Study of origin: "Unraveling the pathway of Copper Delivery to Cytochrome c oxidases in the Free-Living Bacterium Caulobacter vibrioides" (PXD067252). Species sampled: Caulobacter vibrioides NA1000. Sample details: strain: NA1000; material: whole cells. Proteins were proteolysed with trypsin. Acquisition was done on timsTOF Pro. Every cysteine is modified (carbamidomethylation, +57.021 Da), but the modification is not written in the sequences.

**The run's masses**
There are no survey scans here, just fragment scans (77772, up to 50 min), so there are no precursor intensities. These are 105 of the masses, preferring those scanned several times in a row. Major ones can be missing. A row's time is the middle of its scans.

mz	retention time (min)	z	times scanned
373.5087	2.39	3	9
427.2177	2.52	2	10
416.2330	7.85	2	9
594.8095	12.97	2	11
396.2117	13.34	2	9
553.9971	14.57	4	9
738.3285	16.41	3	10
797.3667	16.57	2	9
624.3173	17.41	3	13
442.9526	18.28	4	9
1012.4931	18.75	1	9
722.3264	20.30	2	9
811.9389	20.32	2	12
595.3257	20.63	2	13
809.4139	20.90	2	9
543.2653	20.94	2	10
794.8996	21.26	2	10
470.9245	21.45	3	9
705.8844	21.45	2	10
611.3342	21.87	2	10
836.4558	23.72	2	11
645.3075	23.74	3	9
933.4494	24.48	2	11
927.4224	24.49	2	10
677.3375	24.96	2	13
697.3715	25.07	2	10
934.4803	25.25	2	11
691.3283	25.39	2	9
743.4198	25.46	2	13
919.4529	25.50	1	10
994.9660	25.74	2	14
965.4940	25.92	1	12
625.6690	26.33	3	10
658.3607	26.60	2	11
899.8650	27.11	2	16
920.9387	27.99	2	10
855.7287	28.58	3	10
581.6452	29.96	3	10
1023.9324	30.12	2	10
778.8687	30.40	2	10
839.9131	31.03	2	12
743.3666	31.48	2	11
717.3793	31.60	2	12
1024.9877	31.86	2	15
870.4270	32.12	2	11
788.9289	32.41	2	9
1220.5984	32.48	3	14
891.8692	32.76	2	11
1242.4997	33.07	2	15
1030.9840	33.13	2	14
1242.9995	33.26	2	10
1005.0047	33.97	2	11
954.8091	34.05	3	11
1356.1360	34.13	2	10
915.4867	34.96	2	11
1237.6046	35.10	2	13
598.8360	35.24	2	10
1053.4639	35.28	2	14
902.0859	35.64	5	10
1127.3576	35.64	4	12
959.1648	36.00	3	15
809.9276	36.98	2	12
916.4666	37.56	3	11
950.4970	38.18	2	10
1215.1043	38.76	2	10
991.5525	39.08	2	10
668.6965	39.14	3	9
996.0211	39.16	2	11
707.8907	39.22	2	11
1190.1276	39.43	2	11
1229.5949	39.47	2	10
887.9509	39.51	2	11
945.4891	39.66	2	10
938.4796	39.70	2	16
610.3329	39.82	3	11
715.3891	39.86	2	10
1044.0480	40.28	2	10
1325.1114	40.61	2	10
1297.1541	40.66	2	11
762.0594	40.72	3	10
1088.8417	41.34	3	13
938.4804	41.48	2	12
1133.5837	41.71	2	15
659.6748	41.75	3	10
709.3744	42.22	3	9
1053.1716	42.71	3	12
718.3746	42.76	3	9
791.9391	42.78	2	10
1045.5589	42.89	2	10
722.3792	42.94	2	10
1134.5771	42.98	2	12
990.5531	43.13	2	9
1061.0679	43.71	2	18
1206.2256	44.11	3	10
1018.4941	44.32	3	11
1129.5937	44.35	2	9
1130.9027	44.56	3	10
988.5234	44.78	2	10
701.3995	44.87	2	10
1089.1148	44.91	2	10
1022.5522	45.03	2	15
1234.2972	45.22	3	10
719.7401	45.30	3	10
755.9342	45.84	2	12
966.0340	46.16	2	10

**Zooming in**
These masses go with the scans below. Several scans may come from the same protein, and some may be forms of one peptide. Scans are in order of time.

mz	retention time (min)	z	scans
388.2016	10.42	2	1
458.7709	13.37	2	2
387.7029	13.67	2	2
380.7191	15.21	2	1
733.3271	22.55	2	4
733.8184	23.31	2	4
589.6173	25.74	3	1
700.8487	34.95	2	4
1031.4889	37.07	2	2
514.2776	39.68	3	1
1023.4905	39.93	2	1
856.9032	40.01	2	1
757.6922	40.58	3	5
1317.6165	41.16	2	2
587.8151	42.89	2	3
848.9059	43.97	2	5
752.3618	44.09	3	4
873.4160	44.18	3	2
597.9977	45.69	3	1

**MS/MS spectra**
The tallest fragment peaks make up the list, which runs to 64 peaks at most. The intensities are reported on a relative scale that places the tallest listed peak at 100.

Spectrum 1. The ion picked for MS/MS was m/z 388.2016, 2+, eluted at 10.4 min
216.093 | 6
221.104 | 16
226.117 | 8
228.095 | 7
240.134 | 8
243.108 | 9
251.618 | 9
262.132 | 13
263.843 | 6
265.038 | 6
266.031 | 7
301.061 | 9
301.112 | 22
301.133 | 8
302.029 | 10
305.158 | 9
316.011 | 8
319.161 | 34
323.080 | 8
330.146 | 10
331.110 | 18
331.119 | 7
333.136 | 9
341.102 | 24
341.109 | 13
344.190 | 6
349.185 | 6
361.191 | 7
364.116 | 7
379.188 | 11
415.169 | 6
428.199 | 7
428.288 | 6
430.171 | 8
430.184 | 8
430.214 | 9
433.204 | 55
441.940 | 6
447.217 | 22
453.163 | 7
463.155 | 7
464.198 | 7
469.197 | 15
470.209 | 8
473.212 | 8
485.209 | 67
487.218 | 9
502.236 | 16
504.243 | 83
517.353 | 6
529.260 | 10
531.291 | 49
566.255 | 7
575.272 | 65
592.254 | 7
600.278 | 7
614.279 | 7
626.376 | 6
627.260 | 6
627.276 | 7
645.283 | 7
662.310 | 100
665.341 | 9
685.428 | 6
Sequence: LSAGQGDK
Probability correct: 0.99
Protein: Delta-aminolevulinic acid dehydratase (CCNA_01409, A0A0H3C809)
Labelled peaks: y7 = 662.310, y5 = 504.243, y6 = 575.272, y3 = 319.161, QGD internal = 301.112, y4 = 447.217, y5-NH3 = 487.218, GQG internal = 243.108, y7-NH3 = 645.283

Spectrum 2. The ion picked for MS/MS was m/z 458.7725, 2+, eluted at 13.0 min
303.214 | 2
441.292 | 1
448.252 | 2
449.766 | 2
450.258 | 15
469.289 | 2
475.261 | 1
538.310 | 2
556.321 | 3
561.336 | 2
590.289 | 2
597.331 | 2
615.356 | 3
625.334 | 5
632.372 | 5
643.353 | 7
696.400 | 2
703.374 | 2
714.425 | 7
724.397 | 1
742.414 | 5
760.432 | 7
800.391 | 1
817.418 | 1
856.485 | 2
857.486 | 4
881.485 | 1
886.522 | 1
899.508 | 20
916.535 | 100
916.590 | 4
Sequence: RQAISSVR
Probability correct: 0.99
Protein: Large ribosomal subunit protein bL17 (rplQ, B8H4G0)
Labelled peaks: p = 916.535, p-NH3++ = 450.258, y7 = 760.432, b6 = 643.353, y6 = 632.372, a6 = 615.356, b5 = 556.321, b4 = 469.289, y4 = 448.252, y5 = 561.336, b5-H2O = 538.310, p-H2O++ = 449.766, a4 = 441.292
Likely co-fragmented peptide: VNIDGDKR [z=2] - y2 = 303.214, y4 = 475.261, y5 = 590.289, y6 = 703.374, y7 = 817.418

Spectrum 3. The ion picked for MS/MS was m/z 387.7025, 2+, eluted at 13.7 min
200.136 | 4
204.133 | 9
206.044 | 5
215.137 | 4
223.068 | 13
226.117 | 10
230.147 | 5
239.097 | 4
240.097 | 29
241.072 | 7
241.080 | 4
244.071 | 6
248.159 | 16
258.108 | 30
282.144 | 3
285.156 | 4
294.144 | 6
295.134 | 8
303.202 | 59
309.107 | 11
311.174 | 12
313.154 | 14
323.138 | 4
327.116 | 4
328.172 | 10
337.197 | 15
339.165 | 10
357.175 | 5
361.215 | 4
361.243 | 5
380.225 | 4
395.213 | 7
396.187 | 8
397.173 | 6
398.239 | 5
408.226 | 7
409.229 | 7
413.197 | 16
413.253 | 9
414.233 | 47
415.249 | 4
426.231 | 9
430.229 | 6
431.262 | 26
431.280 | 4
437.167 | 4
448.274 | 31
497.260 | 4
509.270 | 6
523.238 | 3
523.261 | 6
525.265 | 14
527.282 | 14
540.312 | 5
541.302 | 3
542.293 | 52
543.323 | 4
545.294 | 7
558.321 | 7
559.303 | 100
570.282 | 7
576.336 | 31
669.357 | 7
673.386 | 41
Sequence: DVEQVGK
Probability correct: 0.90
Protein: Large ribosomal subunit protein bL17 (rplQ, B8H4G0)
Labelled peaks: y3 = 303.202, y5-H2O = 542.293, y4-NH3 = 414.233, y4 = 431.262, VEQ-H2O internal = 339.165, y2 = 204.133, y4-H2O = 413.253, VEQ internal = 357.175, QVG internal = 285.156
Likely co-fragmented peptide: TPQSLTK [z=2] - y2 = 248.159, y3 = 361.243, y4 = 448.274, b5 = 527.282, y5 = 576.336, y6 = 673.386

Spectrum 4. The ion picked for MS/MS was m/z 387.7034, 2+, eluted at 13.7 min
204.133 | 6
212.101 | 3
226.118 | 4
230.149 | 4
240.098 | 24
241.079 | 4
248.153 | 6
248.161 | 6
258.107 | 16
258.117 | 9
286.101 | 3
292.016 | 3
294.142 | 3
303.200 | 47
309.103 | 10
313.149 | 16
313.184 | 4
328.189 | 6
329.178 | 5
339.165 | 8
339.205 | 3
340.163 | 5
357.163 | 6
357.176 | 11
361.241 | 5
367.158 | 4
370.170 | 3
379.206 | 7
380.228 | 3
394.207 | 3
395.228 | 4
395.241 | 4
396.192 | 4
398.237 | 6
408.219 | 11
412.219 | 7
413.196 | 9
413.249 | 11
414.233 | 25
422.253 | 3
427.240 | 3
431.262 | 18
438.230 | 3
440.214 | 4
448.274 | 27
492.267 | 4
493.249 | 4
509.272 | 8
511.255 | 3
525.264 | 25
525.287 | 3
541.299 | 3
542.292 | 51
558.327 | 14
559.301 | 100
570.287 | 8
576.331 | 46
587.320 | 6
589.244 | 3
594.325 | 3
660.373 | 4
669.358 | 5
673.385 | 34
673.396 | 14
The same precursor as scan 3 and at about the same time. Recurring here: that scan's y2, y3 and y4.
Sequence: DVEQVGK
Probability correct: 0.95
Protein: Large ribosomal subunit protein bL17 (rplQ, B8H4G0)
Labelled peaks: y5-H2O = 542.292, y3 = 303.200, y4-NH3 = 414.233, y4 = 431.262, y4-H2O = 413.249, VEQ internal = 357.176, VEQ-H2O internal = 339.165, y2 = 204.133

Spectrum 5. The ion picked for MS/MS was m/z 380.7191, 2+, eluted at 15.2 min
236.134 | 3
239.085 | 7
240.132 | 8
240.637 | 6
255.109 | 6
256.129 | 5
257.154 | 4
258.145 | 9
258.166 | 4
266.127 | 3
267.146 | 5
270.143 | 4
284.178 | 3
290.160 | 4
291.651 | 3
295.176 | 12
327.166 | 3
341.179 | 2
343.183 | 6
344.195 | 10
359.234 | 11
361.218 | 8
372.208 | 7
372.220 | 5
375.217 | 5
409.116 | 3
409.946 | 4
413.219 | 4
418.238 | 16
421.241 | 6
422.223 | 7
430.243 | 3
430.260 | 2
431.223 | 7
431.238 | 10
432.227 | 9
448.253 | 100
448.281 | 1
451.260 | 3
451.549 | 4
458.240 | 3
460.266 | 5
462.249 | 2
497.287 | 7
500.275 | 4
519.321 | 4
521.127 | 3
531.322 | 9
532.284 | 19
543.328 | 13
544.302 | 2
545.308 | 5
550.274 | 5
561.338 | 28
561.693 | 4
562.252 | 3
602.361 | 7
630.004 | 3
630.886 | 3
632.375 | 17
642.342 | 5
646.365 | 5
Relative to scan 2, this peptide measures about 156.11 Da lighter. Recurring here: scan 2's y4, y5 and y6.
Sequence: QAISSVR
Probability correct: 0.98
Protein: Large ribosomal subunit protein bL17 (rplQ, B8H4G0)
Labelled peaks: y4 = 448.253, y5 = 561.338, y6 = 632.375, y5-H2O = 543.328, b3-H2O = 295.176, y3-NH3 = 344.195, y3 = 361.218, y4-NH3 = 431.223, p-NH3++ = 372.208, y4-H2O = 430.243, y5-NH3 = 544.302

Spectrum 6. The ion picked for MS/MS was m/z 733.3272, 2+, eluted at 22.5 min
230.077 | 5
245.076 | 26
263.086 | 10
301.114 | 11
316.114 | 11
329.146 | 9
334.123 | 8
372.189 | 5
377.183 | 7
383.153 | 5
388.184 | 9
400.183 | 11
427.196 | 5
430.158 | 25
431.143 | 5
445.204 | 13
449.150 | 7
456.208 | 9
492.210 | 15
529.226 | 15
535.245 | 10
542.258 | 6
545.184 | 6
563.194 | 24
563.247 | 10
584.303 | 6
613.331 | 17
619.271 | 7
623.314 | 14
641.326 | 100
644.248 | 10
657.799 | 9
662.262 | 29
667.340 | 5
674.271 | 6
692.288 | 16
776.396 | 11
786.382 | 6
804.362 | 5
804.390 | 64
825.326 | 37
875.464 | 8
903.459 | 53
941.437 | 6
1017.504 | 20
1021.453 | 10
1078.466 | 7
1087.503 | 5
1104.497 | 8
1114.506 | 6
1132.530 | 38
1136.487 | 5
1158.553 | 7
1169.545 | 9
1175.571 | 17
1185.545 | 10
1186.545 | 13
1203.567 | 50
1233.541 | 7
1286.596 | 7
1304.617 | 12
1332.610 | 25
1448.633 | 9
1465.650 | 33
Sequence: GKDSGPVYVNDAED
Probability correct: 0.99
Protein: Large ribosomal subunit protein bL17 (rplQ, B8H4G0)
Labelled peaks: b7 = 641.326, b8 = 804.390, b9 = 903.459, b12 = 1203.567, b11 = 1132.530, y7 = 825.326, p = 1465.650, y6 = 662.262, y2-H2O = 245.076, b13 = 1332.610, NDAE internal = 430.158, y5 = 563.194, b10 = 1017.504, a7 = 613.331, a12 = 1175.571, YVND internal = 492.210, b7-H2O = 623.314, b5 = 445.204, b12-NH3 = 1186.545, a13 = 1304.617, y3-H2O = 316.114, NDA internal = 301.114, a8 = 776.396, VNDA internal = 400.183, b12-H2O = 1185.545, y9 = 1021.453, y6-H2O = 644.248, y2 = 263.086, VND internal = 329.146, b4 = 388.184, b13-H2O++ = 657.799, a9 = 875.464, y3 = 334.123, YVN internal = 377.183, y10 = 1078.466, y4 = 449.150, y5-H2O = 545.184, b8-H2O = 786.382, b6 = 542.258, ND internal = 230.077, y4-H2O = 431.143, b5-H2O = 427.196

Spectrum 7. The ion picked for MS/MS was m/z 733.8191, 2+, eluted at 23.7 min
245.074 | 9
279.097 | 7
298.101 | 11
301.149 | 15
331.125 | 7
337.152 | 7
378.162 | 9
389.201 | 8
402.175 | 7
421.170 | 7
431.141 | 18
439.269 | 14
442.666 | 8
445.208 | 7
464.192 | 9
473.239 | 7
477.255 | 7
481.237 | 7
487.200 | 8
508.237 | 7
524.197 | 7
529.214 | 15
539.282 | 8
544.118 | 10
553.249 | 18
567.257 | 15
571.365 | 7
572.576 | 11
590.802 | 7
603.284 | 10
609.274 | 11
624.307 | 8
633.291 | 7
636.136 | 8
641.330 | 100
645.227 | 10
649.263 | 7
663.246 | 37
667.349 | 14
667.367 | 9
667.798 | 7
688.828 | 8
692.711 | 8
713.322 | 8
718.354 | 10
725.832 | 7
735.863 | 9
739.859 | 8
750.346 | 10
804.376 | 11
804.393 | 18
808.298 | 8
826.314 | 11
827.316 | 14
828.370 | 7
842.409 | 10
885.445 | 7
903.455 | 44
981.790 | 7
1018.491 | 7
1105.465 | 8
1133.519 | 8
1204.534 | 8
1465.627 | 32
Relative to scan 6, this peptide measures about 0.98 Da heavier. Shared peaks include scan 6's b5, b7, b8 and b9. Moved by the same mass: scan 6's b10 to 1018.491, b11 to 1133.519, b12 to 1204.534, y6 to 663.246, y7 to 826.314.
Sequence: GKDSGPVYVN(deam)DAED
Probability correct: 0.99
Protein: Large ribosomal subunit protein bL17 (rplQ, B8H4G0)
Labelled peaks: b7 = 641.330, b9 = 903.455, y6 = 663.246, y4-H2O = 431.141, b8 = 804.393, b11++ = 567.257, b3 = 301.149, y7 = 826.314, y6-H2O = 645.227, y2-H2O = 245.074, b7-NH3 = 624.307, b12 = 1204.534, y7-H2O = 808.298, b11 = 1133.519, b5 = 445.208, b9-H2O = 885.445, b10 = 1018.491

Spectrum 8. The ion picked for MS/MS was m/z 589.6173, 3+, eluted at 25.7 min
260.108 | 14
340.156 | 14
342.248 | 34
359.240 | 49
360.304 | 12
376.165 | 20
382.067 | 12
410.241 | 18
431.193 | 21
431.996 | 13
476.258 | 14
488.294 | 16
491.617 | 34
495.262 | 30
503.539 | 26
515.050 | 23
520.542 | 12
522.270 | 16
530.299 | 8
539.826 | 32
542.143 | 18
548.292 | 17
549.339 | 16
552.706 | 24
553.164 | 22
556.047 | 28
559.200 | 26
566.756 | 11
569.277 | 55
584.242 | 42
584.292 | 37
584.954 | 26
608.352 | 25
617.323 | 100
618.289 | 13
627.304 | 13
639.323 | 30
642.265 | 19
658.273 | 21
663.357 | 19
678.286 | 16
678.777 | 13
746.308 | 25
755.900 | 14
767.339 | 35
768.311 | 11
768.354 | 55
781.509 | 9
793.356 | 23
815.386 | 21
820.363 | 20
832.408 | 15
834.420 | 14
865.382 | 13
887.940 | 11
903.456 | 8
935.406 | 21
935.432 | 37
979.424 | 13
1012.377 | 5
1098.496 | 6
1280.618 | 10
Sequence: KTYQMDPANTEEAIR
Probability correct: 0.90
Protein: Delta-aminolevulinic acid dehydratase (CCNA_01409, A0A0H3C809)
Labelled peaks: y5 = 617.323, y3 = 359.240, b8 = 935.432, b6 = 767.339, y7-NH3 = 815.386, y7 = 832.408, b10-H2O++ = 566.756, y8 = 903.456, y10-NH3 = 1098.496

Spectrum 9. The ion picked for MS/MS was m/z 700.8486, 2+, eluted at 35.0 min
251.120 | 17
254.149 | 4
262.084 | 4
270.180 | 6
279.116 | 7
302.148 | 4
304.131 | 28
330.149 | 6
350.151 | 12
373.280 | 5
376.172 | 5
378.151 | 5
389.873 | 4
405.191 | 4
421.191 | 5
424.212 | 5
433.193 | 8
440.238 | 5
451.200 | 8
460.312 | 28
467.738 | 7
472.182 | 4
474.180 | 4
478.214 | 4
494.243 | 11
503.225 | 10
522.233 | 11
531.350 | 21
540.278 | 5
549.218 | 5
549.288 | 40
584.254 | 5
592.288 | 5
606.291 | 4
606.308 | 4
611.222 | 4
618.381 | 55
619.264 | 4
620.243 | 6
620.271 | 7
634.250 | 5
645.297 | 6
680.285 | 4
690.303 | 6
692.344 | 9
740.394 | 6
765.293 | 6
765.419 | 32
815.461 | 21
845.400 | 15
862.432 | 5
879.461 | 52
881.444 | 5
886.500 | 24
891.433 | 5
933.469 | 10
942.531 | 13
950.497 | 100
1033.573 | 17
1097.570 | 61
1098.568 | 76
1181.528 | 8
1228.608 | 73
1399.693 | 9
Sequence: TAMFANM(ox)SASLIK
Probability correct: 0.99
Protein: Large ribosomal subunit protein bL17 (rplQ, B8H4G0)
Labelled peaks: y9 = 950.497, y10 13C = 1098.568, y11 = 1228.608, y10 = 1097.570, y6 = 618.381, y8 = 879.461, y10++ = 549.288, y7 = 765.419, y4 = 460.312, b3 = 304.131, y9-CH4SO = 886.500, y8-CH4SO = 815.461, y5 = 531.350, y10-CH4SO = 1033.573, MF-CO internal = 251.120, AMF internal = 350.151, a5 = 494.243, b5 = 522.233, y9-NH3 = 933.469, p-NH3++ = 692.344, b4 = 451.200, b4-H2O = 433.193, MF internal = 279.116, y8++ = 440.238, y3 = 373.280, y8-NH3 = 862.432, y10-H2O++ = 540.278, AMFA internal = 421.191, y11-NH3++ = 606.291, NM(ox) internal = 262.084

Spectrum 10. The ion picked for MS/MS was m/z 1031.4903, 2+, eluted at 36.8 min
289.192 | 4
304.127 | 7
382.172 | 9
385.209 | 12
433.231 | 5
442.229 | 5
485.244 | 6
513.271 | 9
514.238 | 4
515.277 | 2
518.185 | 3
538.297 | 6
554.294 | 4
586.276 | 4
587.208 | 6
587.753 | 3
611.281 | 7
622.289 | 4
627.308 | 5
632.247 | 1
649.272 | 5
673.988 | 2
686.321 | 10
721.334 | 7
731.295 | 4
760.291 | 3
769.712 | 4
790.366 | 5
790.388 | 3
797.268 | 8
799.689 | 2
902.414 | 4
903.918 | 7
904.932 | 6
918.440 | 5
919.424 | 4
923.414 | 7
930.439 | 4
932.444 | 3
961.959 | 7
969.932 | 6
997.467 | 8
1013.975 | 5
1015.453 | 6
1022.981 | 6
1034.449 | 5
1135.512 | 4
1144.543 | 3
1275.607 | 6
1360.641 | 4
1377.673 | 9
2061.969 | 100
Sequence: AALEGANYQDVMIM(ox)SYAAK
Probability correct: 0.95
Protein: Delta-aminolevulinic acid dehydratase (CCNA_01409, A0A0H3C809)
Labelled peaks: p = 2061.969, b4 = 385.209, y6 = 686.321, b6 = 513.271, y16++ = 903.918, b10-H2O = 1015.453, p-NH3++ = 1022.981, b5 = 442.229, b9 = 918.440, b8 = 790.366, b7 = 627.308, y3 = 289.192, y8 = 930.439, y10 = 1144.543

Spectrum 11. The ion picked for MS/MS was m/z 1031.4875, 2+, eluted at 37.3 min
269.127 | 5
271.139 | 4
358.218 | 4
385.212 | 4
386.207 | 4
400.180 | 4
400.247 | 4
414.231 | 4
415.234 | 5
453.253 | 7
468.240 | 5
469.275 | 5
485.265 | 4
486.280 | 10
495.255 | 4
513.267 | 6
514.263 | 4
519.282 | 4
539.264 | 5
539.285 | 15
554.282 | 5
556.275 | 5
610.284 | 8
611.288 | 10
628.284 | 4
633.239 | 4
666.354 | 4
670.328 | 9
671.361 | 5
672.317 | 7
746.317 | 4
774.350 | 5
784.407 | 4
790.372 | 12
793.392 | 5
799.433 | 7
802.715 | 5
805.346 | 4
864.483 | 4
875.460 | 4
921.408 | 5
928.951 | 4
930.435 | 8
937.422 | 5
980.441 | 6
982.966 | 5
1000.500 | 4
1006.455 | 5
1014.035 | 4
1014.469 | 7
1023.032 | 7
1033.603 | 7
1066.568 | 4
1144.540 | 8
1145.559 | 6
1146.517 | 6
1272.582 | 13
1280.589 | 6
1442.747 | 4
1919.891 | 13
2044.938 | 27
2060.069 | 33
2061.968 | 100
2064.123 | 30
Same precursor as scan 10. A modification may sit on another residue here, which would move the fragments between the two sites. Shared peaks include scan 10's b4, b6, b8, y8 and y10.
Sequence: AALEGANYQDVM(ox)IMSYAAK
Probability correct: 0.85
Protein: Delta-aminolevulinic acid dehydratase (CCNA_01409, A0A0H3C809)
Labelled peaks: p = 2061.968, y5 = 539.285, y11 = 1272.582, y17 = 1919.891, b8 = 790.372, y6 = 670.328, y8 = 930.435, b7-NH3 = 610.284, y10 = 1144.540, b6 = 513.267, b4 = 385.212, y11-NH3++ = 628.284, b6-H2O = 495.255

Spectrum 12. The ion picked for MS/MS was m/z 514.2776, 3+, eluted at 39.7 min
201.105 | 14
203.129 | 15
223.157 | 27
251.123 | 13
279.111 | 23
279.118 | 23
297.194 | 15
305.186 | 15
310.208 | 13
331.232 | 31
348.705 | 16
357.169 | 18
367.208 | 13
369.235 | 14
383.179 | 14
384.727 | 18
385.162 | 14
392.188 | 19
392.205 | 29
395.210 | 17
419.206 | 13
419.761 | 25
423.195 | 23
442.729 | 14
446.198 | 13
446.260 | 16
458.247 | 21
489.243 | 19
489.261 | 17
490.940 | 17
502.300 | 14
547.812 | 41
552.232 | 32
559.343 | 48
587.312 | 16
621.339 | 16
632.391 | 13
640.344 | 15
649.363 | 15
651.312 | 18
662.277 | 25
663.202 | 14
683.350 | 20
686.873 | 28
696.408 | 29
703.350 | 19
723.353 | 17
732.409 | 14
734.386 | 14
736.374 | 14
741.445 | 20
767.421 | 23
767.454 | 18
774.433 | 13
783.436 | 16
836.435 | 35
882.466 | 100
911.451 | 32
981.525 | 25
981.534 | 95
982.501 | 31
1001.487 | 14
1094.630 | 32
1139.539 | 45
Sequence: APMFLVDAHIDAIK
Probability correct: 0.99
Protein: Hpt domain-containing protein (CCNA_01278, A0A0H3C6Y4)
Labelled peaks: y8 = 882.466, y9 = 981.534, y5 = 559.343, y10++ = 547.812, y10 = 1094.630, y3 = 331.232, y6 = 696.408, y12++ = 686.873, VDAH internal = 423.195, y12+++ = 458.247, PMFLVD internal = 703.350, y4 = 446.260, y6++ = 348.705, y11++ = 621.339

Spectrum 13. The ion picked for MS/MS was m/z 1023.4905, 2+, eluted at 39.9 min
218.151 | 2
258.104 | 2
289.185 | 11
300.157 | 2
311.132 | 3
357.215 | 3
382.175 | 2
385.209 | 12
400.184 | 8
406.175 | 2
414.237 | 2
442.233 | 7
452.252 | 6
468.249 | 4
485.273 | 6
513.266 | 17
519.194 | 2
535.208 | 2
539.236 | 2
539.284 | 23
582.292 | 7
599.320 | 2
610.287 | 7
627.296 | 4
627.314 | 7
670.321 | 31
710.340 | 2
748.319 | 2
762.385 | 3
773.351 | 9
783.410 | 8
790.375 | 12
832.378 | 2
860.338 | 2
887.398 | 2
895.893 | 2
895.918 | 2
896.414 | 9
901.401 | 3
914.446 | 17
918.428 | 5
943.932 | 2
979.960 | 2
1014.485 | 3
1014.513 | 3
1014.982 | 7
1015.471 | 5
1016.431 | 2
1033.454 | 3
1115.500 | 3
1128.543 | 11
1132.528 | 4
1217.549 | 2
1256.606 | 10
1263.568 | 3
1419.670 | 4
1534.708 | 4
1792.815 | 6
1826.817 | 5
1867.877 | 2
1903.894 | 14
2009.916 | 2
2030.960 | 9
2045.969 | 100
Relative to scan 11, the neutral mass is about 15.99 Da lighter. Shared peaks include scan 11's b4, b6, b8, y5 and y6. Moved by the same mass: that scan's y8 to 914.446, y10 to 1128.543, y11 to 1256.606, y17 to 1903.894.
Sequence: AALEGANYQDVMIMSYAAK
Probability correct: 0.99
Protein: Delta-aminolevulinic acid dehydratase (CCNA_01409, A0A0H3C809)
Labelled peaks: p = 2045.969, y6 = 670.321, y5 = 539.284, b6 = 513.266, y8 = 914.446, y17 = 1903.894, b8 = 790.375, b4 = 385.209, y10 = 1128.543, y3 = 289.185, y11 = 1256.606, b8-NH3 = 773.351, y7 = 783.410, b5 = 442.233, p-NH3++ = 1014.982, b7 = 627.314, b7-NH3 = 610.287, a6 = 485.273, y4 = 452.252, b9 = 918.428, y12 = 1419.670, b11 = 1132.528, b9-NH3 = 901.401, p-H2O++ = 1014.485, a4 = 357.215, a8 = 762.385, b12 = 1263.568, b11-NH3 = 1115.500, b10 = 1033.454, y16-NH3++ = 887.398, y2 = 218.151, y17-NH3++ = 943.932, y12++ = 710.340, LEG internal = 300.157, a7 = 599.320, a5 = 414.237, NYQ internal = 406.175, b10-NH3 = 1016.431, y16++ = 895.918

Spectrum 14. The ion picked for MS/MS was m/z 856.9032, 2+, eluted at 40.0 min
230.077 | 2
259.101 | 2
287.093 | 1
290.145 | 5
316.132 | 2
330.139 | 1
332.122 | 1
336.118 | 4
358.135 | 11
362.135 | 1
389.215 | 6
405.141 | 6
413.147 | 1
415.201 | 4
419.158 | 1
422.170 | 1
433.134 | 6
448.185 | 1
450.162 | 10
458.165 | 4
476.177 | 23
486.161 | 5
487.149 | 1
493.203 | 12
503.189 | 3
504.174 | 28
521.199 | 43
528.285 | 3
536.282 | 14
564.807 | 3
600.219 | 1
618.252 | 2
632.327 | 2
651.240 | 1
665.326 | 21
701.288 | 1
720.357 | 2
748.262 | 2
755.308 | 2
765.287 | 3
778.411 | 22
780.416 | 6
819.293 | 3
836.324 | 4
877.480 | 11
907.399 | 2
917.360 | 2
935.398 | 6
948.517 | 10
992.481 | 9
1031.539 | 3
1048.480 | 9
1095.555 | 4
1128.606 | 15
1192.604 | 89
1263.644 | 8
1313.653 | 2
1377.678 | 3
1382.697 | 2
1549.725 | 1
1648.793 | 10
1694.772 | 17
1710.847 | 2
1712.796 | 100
Sequence: YGDNAPM(ox)AVIEFVDR
Probability correct: 0.99
Protein: Large ribosomal subunit protein bL17 (rplQ, B8H4G0)
Labelled peaks: p = 1712.796, y10 = 1192.604, b5 = 521.199, b5-NH3 = 504.174, y6 = 778.411, y5 = 665.326, y10-CH4SO = 1128.606, y4 = 536.282, a5 = 493.203, GDNA internal = 358.135, y7 = 877.480, y8 = 948.517, b4 = 450.162, b10 = 1048.480, y11 = 1263.644, b4-NH3 = 433.134, b9 = 935.398, y3 = 389.215, y2 = 290.145, b3 = 336.118, PM(ox)AV internal = 415.201, y9 = 1095.555, b8 = 836.324, b7 = 765.287, y12 = 1377.678, b8-NH3 = 819.293, PM(ox)AVI internal = 528.285, b5-H2O = 503.189, y11++ = 632.327, APM(ox) internal = 316.132, a9 = 907.399, b7-NH3 = 748.262, DN internal = 230.077, b6 = 618.252, y14 = 1549.725, a4 = 422.170, b7-CH4SO = 701.288

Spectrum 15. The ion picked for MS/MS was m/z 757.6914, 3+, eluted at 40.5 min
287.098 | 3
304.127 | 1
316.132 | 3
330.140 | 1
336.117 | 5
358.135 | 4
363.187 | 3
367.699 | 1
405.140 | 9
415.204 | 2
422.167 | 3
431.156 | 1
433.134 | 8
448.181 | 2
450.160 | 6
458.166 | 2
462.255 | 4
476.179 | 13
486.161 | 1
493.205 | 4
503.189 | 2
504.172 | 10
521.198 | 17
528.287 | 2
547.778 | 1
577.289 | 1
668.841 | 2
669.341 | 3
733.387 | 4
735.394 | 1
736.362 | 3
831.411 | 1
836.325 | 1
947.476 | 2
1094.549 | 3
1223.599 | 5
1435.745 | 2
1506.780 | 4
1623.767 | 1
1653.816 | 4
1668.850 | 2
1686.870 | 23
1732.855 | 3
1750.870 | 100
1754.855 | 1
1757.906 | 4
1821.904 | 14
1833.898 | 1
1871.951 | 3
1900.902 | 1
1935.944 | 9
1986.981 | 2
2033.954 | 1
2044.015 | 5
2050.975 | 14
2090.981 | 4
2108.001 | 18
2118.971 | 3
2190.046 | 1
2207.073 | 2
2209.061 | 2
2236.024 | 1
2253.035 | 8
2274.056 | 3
Relative to scan 14, the neutral mass is about 558.26 Da heavier. Recurring here: scan 14's b3, b4, b5 and b8. Moved by the same mass: scan 14's y3 to 947.476 (y8 here), y4 to 1094.549 (y9 here), y5 to 1223.599 (y10 here), y7 to 1435.745 (y12 here), y8 to 1506.780 (y13 here).
Sequence: YGDNAPM(ox)AVIEFVDRDVSEK
Probability correct: 0.99
Protein: Large ribosomal subunit protein bL17 (rplQ, B8H4G0)
Labelled peaks: y15 = 1750.870, y15-CH4SO = 1686.870, y19 = 2108.001, b5 = 521.198, y16 = 1821.904, y18 = 2050.975, b5-NH3 = 504.172, y17 = 1935.944, b4-NH3 = 433.134, b4 = 450.160, b3 = 336.117, y10 = 1223.599, y4 = 462.255, GDNA internal = 358.135, y19-NH3 = 2090.981, y13 = 1506.780, a5 = 493.205, y14 = 1653.816, y16-CH4SO = 1757.906, y6 = 733.387, y9 = 1094.549, GDN internal = 287.098, y3 = 363.187, a4 = 422.167, y15-H2O = 1732.855, p-CH4SO+++ = 736.362, APM(ox) internal = 316.132, y17-CH4SO = 1871.951, y11++ 13C = 669.341, PM(ox)AV internal = 415.204, PM(ox)AVI internal = 528.287, y11++ = 668.841, y18-CH4SO = 1986.981, b5-H2O = 503.189, y12 = 1435.745, y8 = 947.476, y18-NH3 = 2033.954, y9++ = 547.778, y5 = 577.289, b8 = 836.325

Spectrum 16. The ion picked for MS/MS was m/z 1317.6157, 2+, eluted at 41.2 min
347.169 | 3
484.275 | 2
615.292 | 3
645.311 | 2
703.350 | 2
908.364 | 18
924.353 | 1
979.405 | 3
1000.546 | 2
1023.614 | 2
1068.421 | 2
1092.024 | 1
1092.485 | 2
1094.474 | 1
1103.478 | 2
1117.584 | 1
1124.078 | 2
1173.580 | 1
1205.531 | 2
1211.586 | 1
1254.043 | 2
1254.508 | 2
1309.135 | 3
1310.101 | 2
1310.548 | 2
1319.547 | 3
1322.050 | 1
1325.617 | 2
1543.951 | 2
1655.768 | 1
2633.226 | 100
Sequence: LIEQGLM(ox)QADAGADILAPSDMMDGR
Probability correct: 0.60
Protein: Delta-aminolevulinic acid dehydratase (CCNA_01409, A0A0H3C809), if the peptide is right
Labelled peaks: y8 = 908.364, y3 = 347.169, y9 = 979.405, b4 = 484.275, y10 = 1092.485

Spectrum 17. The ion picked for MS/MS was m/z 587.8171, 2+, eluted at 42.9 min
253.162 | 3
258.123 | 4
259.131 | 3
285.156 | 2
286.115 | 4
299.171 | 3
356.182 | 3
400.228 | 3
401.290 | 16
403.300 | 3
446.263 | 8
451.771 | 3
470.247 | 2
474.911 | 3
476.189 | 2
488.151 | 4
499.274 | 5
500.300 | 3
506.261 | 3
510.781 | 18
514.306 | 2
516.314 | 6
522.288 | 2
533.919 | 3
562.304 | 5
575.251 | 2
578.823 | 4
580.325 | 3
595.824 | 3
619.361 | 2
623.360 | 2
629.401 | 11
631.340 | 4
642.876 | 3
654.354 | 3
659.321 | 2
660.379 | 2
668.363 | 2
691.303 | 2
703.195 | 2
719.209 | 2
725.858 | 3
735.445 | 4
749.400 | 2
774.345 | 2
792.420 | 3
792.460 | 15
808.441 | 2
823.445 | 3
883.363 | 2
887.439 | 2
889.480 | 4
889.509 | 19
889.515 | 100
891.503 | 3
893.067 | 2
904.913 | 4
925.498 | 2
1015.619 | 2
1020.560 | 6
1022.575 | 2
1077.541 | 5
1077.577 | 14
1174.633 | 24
Sequence: PGMPYLDILR
Probability correct: 0.99
Protein: Delta-aminolevulinic acid dehydratase (CCNA_01409, A0A0H3C809)
Labelled peaks: y7 = 889.515, p = 1174.633, y8++ = 510.781, y3 = 401.290, y6 = 792.460, y9 = 1077.577, y5 = 629.401, y8 = 1020.560, y4 = 516.314, b6 = 659.321, b8 = 887.439, b7 = 774.345

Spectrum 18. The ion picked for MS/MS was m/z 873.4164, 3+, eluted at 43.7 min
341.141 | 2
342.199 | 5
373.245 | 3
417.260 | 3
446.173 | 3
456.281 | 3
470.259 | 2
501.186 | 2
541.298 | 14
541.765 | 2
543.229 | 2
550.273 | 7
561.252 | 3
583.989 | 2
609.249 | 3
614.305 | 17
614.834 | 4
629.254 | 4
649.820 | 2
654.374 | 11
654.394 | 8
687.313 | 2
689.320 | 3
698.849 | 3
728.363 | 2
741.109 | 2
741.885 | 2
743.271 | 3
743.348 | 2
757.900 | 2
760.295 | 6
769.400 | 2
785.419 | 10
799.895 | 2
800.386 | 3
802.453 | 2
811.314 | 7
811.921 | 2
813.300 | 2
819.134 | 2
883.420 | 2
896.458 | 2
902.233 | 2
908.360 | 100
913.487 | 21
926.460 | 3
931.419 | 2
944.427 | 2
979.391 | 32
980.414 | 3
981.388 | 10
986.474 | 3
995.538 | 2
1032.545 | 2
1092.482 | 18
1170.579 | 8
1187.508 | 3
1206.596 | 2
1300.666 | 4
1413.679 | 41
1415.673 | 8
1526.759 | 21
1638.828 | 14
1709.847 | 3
Sequence: LIEQGLMQADAGADILAPSDMMDGR
Probability correct: 0.90
Protein: Delta-aminolevulinic acid dehydratase (CCNA_01409, A0A0H3C809)
Labelled peaks: y8 = 908.360, b14 = 1413.679, y9 = 979.391, b15 = 1526.759, b8 = 913.487, y10 = 1092.482, b5 = 541.298, b6 = 654.374, b7 = 785.419, b11 = 1170.579, y7 = 811.314, y8-NH3++ = 446.173, y23-H2O++ = 1187.508, y5 = 609.249, y13-H2O++ = 687.313, b8-NH3 = 896.458

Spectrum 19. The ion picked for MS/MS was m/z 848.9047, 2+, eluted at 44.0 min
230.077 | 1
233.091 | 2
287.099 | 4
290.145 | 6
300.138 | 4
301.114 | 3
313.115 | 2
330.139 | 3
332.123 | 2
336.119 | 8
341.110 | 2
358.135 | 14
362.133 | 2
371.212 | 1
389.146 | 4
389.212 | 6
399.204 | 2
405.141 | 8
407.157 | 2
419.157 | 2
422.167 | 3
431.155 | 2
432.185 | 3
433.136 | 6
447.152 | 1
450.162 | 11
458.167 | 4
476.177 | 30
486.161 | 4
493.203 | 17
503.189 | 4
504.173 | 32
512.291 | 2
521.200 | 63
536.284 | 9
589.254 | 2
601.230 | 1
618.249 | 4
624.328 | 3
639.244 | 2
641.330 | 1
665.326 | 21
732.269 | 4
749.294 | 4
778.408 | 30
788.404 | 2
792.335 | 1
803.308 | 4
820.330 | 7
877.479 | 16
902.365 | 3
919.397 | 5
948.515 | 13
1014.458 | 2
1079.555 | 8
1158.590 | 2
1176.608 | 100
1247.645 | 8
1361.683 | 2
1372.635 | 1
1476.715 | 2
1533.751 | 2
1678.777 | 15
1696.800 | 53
Compared with scan 14, the neutral mass is about 16.00 Da lighter. The peaks in common include scan 14's b6, y2, y3, y4, y5, y6, y7 and y8. Moved by the same mass: that scan's b7 to 749.294, b8 to 820.330, b9 to 919.397, y9 to 1079.555, y10 to 1176.608.
Sequence: YGDNAPMAVIEFVDR
Probability correct: 0.99
Protein: Large ribosomal subunit protein bL17 (rplQ, B8H4G0)
Labelled peaks: y10 = 1176.608, b5 = 521.200, p = 1696.800, b5-NH3 = 504.173, y6 = 778.408, y5 = 665.326, a5 = 493.203, y7 = 877.479, GDNA internal = 358.135, y8 = 948.515, b4 = 450.162, y4 = 536.284, y9 = 1079.555, y11 = 1247.645, b3 = 336.119, b8 = 820.330, b4-NH3 = 433.136, y3 = 389.212, y2 = 290.145, b9 = 919.397, b5-H2O = 503.189, b7 = 749.294, APM internal = 300.138, b7-NH3 = 732.269, GDN internal = 287.099, b6 = 618.249, b8-NH3 = 803.308, b9-NH3 = 902.365, a4 = 422.167, y11++ = 624.328, DNA internal = 301.114, PMAV internal = 399.204, PMAVI internal = 512.291, y13 = 1476.715, y10-H2O = 1158.590, y12 = 1361.683, a8 = 792.335, PMAVIE internal = 641.330, DN internal = 230.077, b6-NH3 = 601.230

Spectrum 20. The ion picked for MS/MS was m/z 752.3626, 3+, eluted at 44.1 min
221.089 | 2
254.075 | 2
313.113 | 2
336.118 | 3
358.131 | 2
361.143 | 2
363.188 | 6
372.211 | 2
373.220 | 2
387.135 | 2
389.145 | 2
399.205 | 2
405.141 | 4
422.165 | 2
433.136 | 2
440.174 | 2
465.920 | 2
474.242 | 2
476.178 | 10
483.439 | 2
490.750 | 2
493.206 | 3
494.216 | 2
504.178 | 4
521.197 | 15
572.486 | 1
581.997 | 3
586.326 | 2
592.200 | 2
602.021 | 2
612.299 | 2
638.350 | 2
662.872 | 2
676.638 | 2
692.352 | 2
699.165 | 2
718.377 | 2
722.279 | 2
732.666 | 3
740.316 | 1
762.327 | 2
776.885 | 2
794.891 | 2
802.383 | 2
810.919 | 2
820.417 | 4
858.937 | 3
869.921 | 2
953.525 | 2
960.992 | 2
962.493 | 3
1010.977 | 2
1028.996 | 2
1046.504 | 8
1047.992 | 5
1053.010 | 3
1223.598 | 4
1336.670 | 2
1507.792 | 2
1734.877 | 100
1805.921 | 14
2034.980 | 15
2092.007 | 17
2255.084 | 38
Relative to scan 15, the neutral mass is about 15.99 Da lighter. Recurring here: scan 15's b3, b5, y3 and y10. Moved by the same mass: scan 15's y15 to 1734.877, y16 to 1805.921, y18 to 2034.980, y19 to 2092.007.
Sequence: YGDNAPMAVIEFVDRDVSEK
Probability correct: 0.99
Protein: Large ribosomal subunit protein bL17 (rplQ, B8H4G0)
Labelled peaks: y15 = 1734.877, y19 = 2092.007, b5 = 521.197, y18 = 2034.980, y16 = 1805.921, y19++ = 1046.504, y3 = 363.188, b5-NH3 = 504.178, y10 = 1223.598, a5 = 493.206, y15-H2O++ = 858.937, b3 = 336.118, b4-NH3 = 433.136, PMAV internal = 399.205, y11 = 1336.670, y12++ = 718.377, b2 = 221.089, y8++ = 474.242, y10++ = 612.299

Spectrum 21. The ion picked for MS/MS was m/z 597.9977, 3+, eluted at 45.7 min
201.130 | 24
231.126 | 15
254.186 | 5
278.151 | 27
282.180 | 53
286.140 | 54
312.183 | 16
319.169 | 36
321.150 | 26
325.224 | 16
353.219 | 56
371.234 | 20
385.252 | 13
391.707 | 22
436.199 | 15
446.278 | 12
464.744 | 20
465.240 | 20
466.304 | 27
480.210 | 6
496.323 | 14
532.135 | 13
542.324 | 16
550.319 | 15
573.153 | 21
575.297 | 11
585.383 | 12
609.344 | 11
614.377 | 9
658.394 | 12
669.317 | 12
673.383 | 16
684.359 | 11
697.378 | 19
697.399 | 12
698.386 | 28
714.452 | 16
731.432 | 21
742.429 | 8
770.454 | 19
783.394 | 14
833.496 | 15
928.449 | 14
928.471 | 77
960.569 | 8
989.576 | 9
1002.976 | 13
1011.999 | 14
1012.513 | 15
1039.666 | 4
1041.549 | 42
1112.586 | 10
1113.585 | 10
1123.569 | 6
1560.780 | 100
Sequence: DLGIPAIAIFPHIDGSR
Probability correct: 0.90
Protein: Delta-aminolevulinic acid dehydratase (CCNA_01409, A0A0H3C809)
Labelled peaks: y8 = 928.471, PAIA internal = 353.219, b3 = 286.140, IPA internal = 282.180, y9 = 1041.549, y3 = 319.169, PAIAI internal = 466.304, y8++ = 464.744, y13++ = 697.378, y10 13C = 1113.585, y10 = 1112.586

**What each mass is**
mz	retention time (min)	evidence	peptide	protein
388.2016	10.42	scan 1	LSAGQGDK	Delta-aminolevulinic acid dehydratase (A0A0H3C809)
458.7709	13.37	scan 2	RQAISSVR	rplQ
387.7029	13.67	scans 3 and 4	DVEQVGK	rplQ
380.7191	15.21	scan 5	QAISSVR	rplQ
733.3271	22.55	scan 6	GKDSGPVYVNDAED	rplQ
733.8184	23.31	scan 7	GKDSGPVYVN(deam)DAED	rplQ
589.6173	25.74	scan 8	KTYQMDPANTEEAIR	Delta-aminolevulinic acid dehydratase (A0A0H3C809)
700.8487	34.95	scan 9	TAMFANM(ox)SASLIK	rplQ
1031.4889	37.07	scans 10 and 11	AALEGANYQDVMIM(ox)SYAAK	Delta-aminolevulinic acid dehydratase (A0A0H3C809)
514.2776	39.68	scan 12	APMFLVDAHIDAIK	Hpt domain-containing protein (A0A0H3C6Y4)
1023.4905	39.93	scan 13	AALEGANYQDVMIMSYAAK	Delta-aminolevulinic acid dehydratase (A0A0H3C809)
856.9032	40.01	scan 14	YGDNAPM(ox)AVIEFVDR	rplQ
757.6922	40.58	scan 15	YGDNAPM(ox)AVIEFVDRDVSEK	rplQ
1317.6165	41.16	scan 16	LIEQGLM(ox)QADAGADILAPSDMMDGR (uncertain)	Delta-aminolevulinic acid dehydratase (A0A0H3C809), if the peptide is right
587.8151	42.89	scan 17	PGMPYLDILR	Delta-aminolevulinic acid dehydratase (A0A0H3C809)
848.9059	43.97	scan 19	YGDNAPMAVIEFVDR	rplQ
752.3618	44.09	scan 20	YGDNAPMAVIEFVDRDVSEK	rplQ
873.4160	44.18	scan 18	LIEQGLMQADAGADILAPSDMMDGR	Delta-aminolevulinic acid dehydratase (A0A0H3C809)
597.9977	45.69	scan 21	DLGIPAIAIFPHIDGSR	Delta-aminolevulinic acid dehydratase (A0A0H3C809)

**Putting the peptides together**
- Scans 1, 8, 10, 11, 13, 17, 18 and 21: 6 peptides of Delta-aminolevulinic acid dehydratase (CCNA_01409, A0A0H3C809). These scans cover residues 75-91, 154-178, 184-202, 220-242 and 259-268 of its 334 residues. Scan 16 may belong here too.
- Scans 2, 3, 4, 5, 6, 7, 9, 14, 15, 19 and 20: 7 peptides of Large ribosomal subunit protein bL17 (rplQ, B8H4G0). These scans cover residues 18-30, 64-78 and 104-137 of its 137 residues.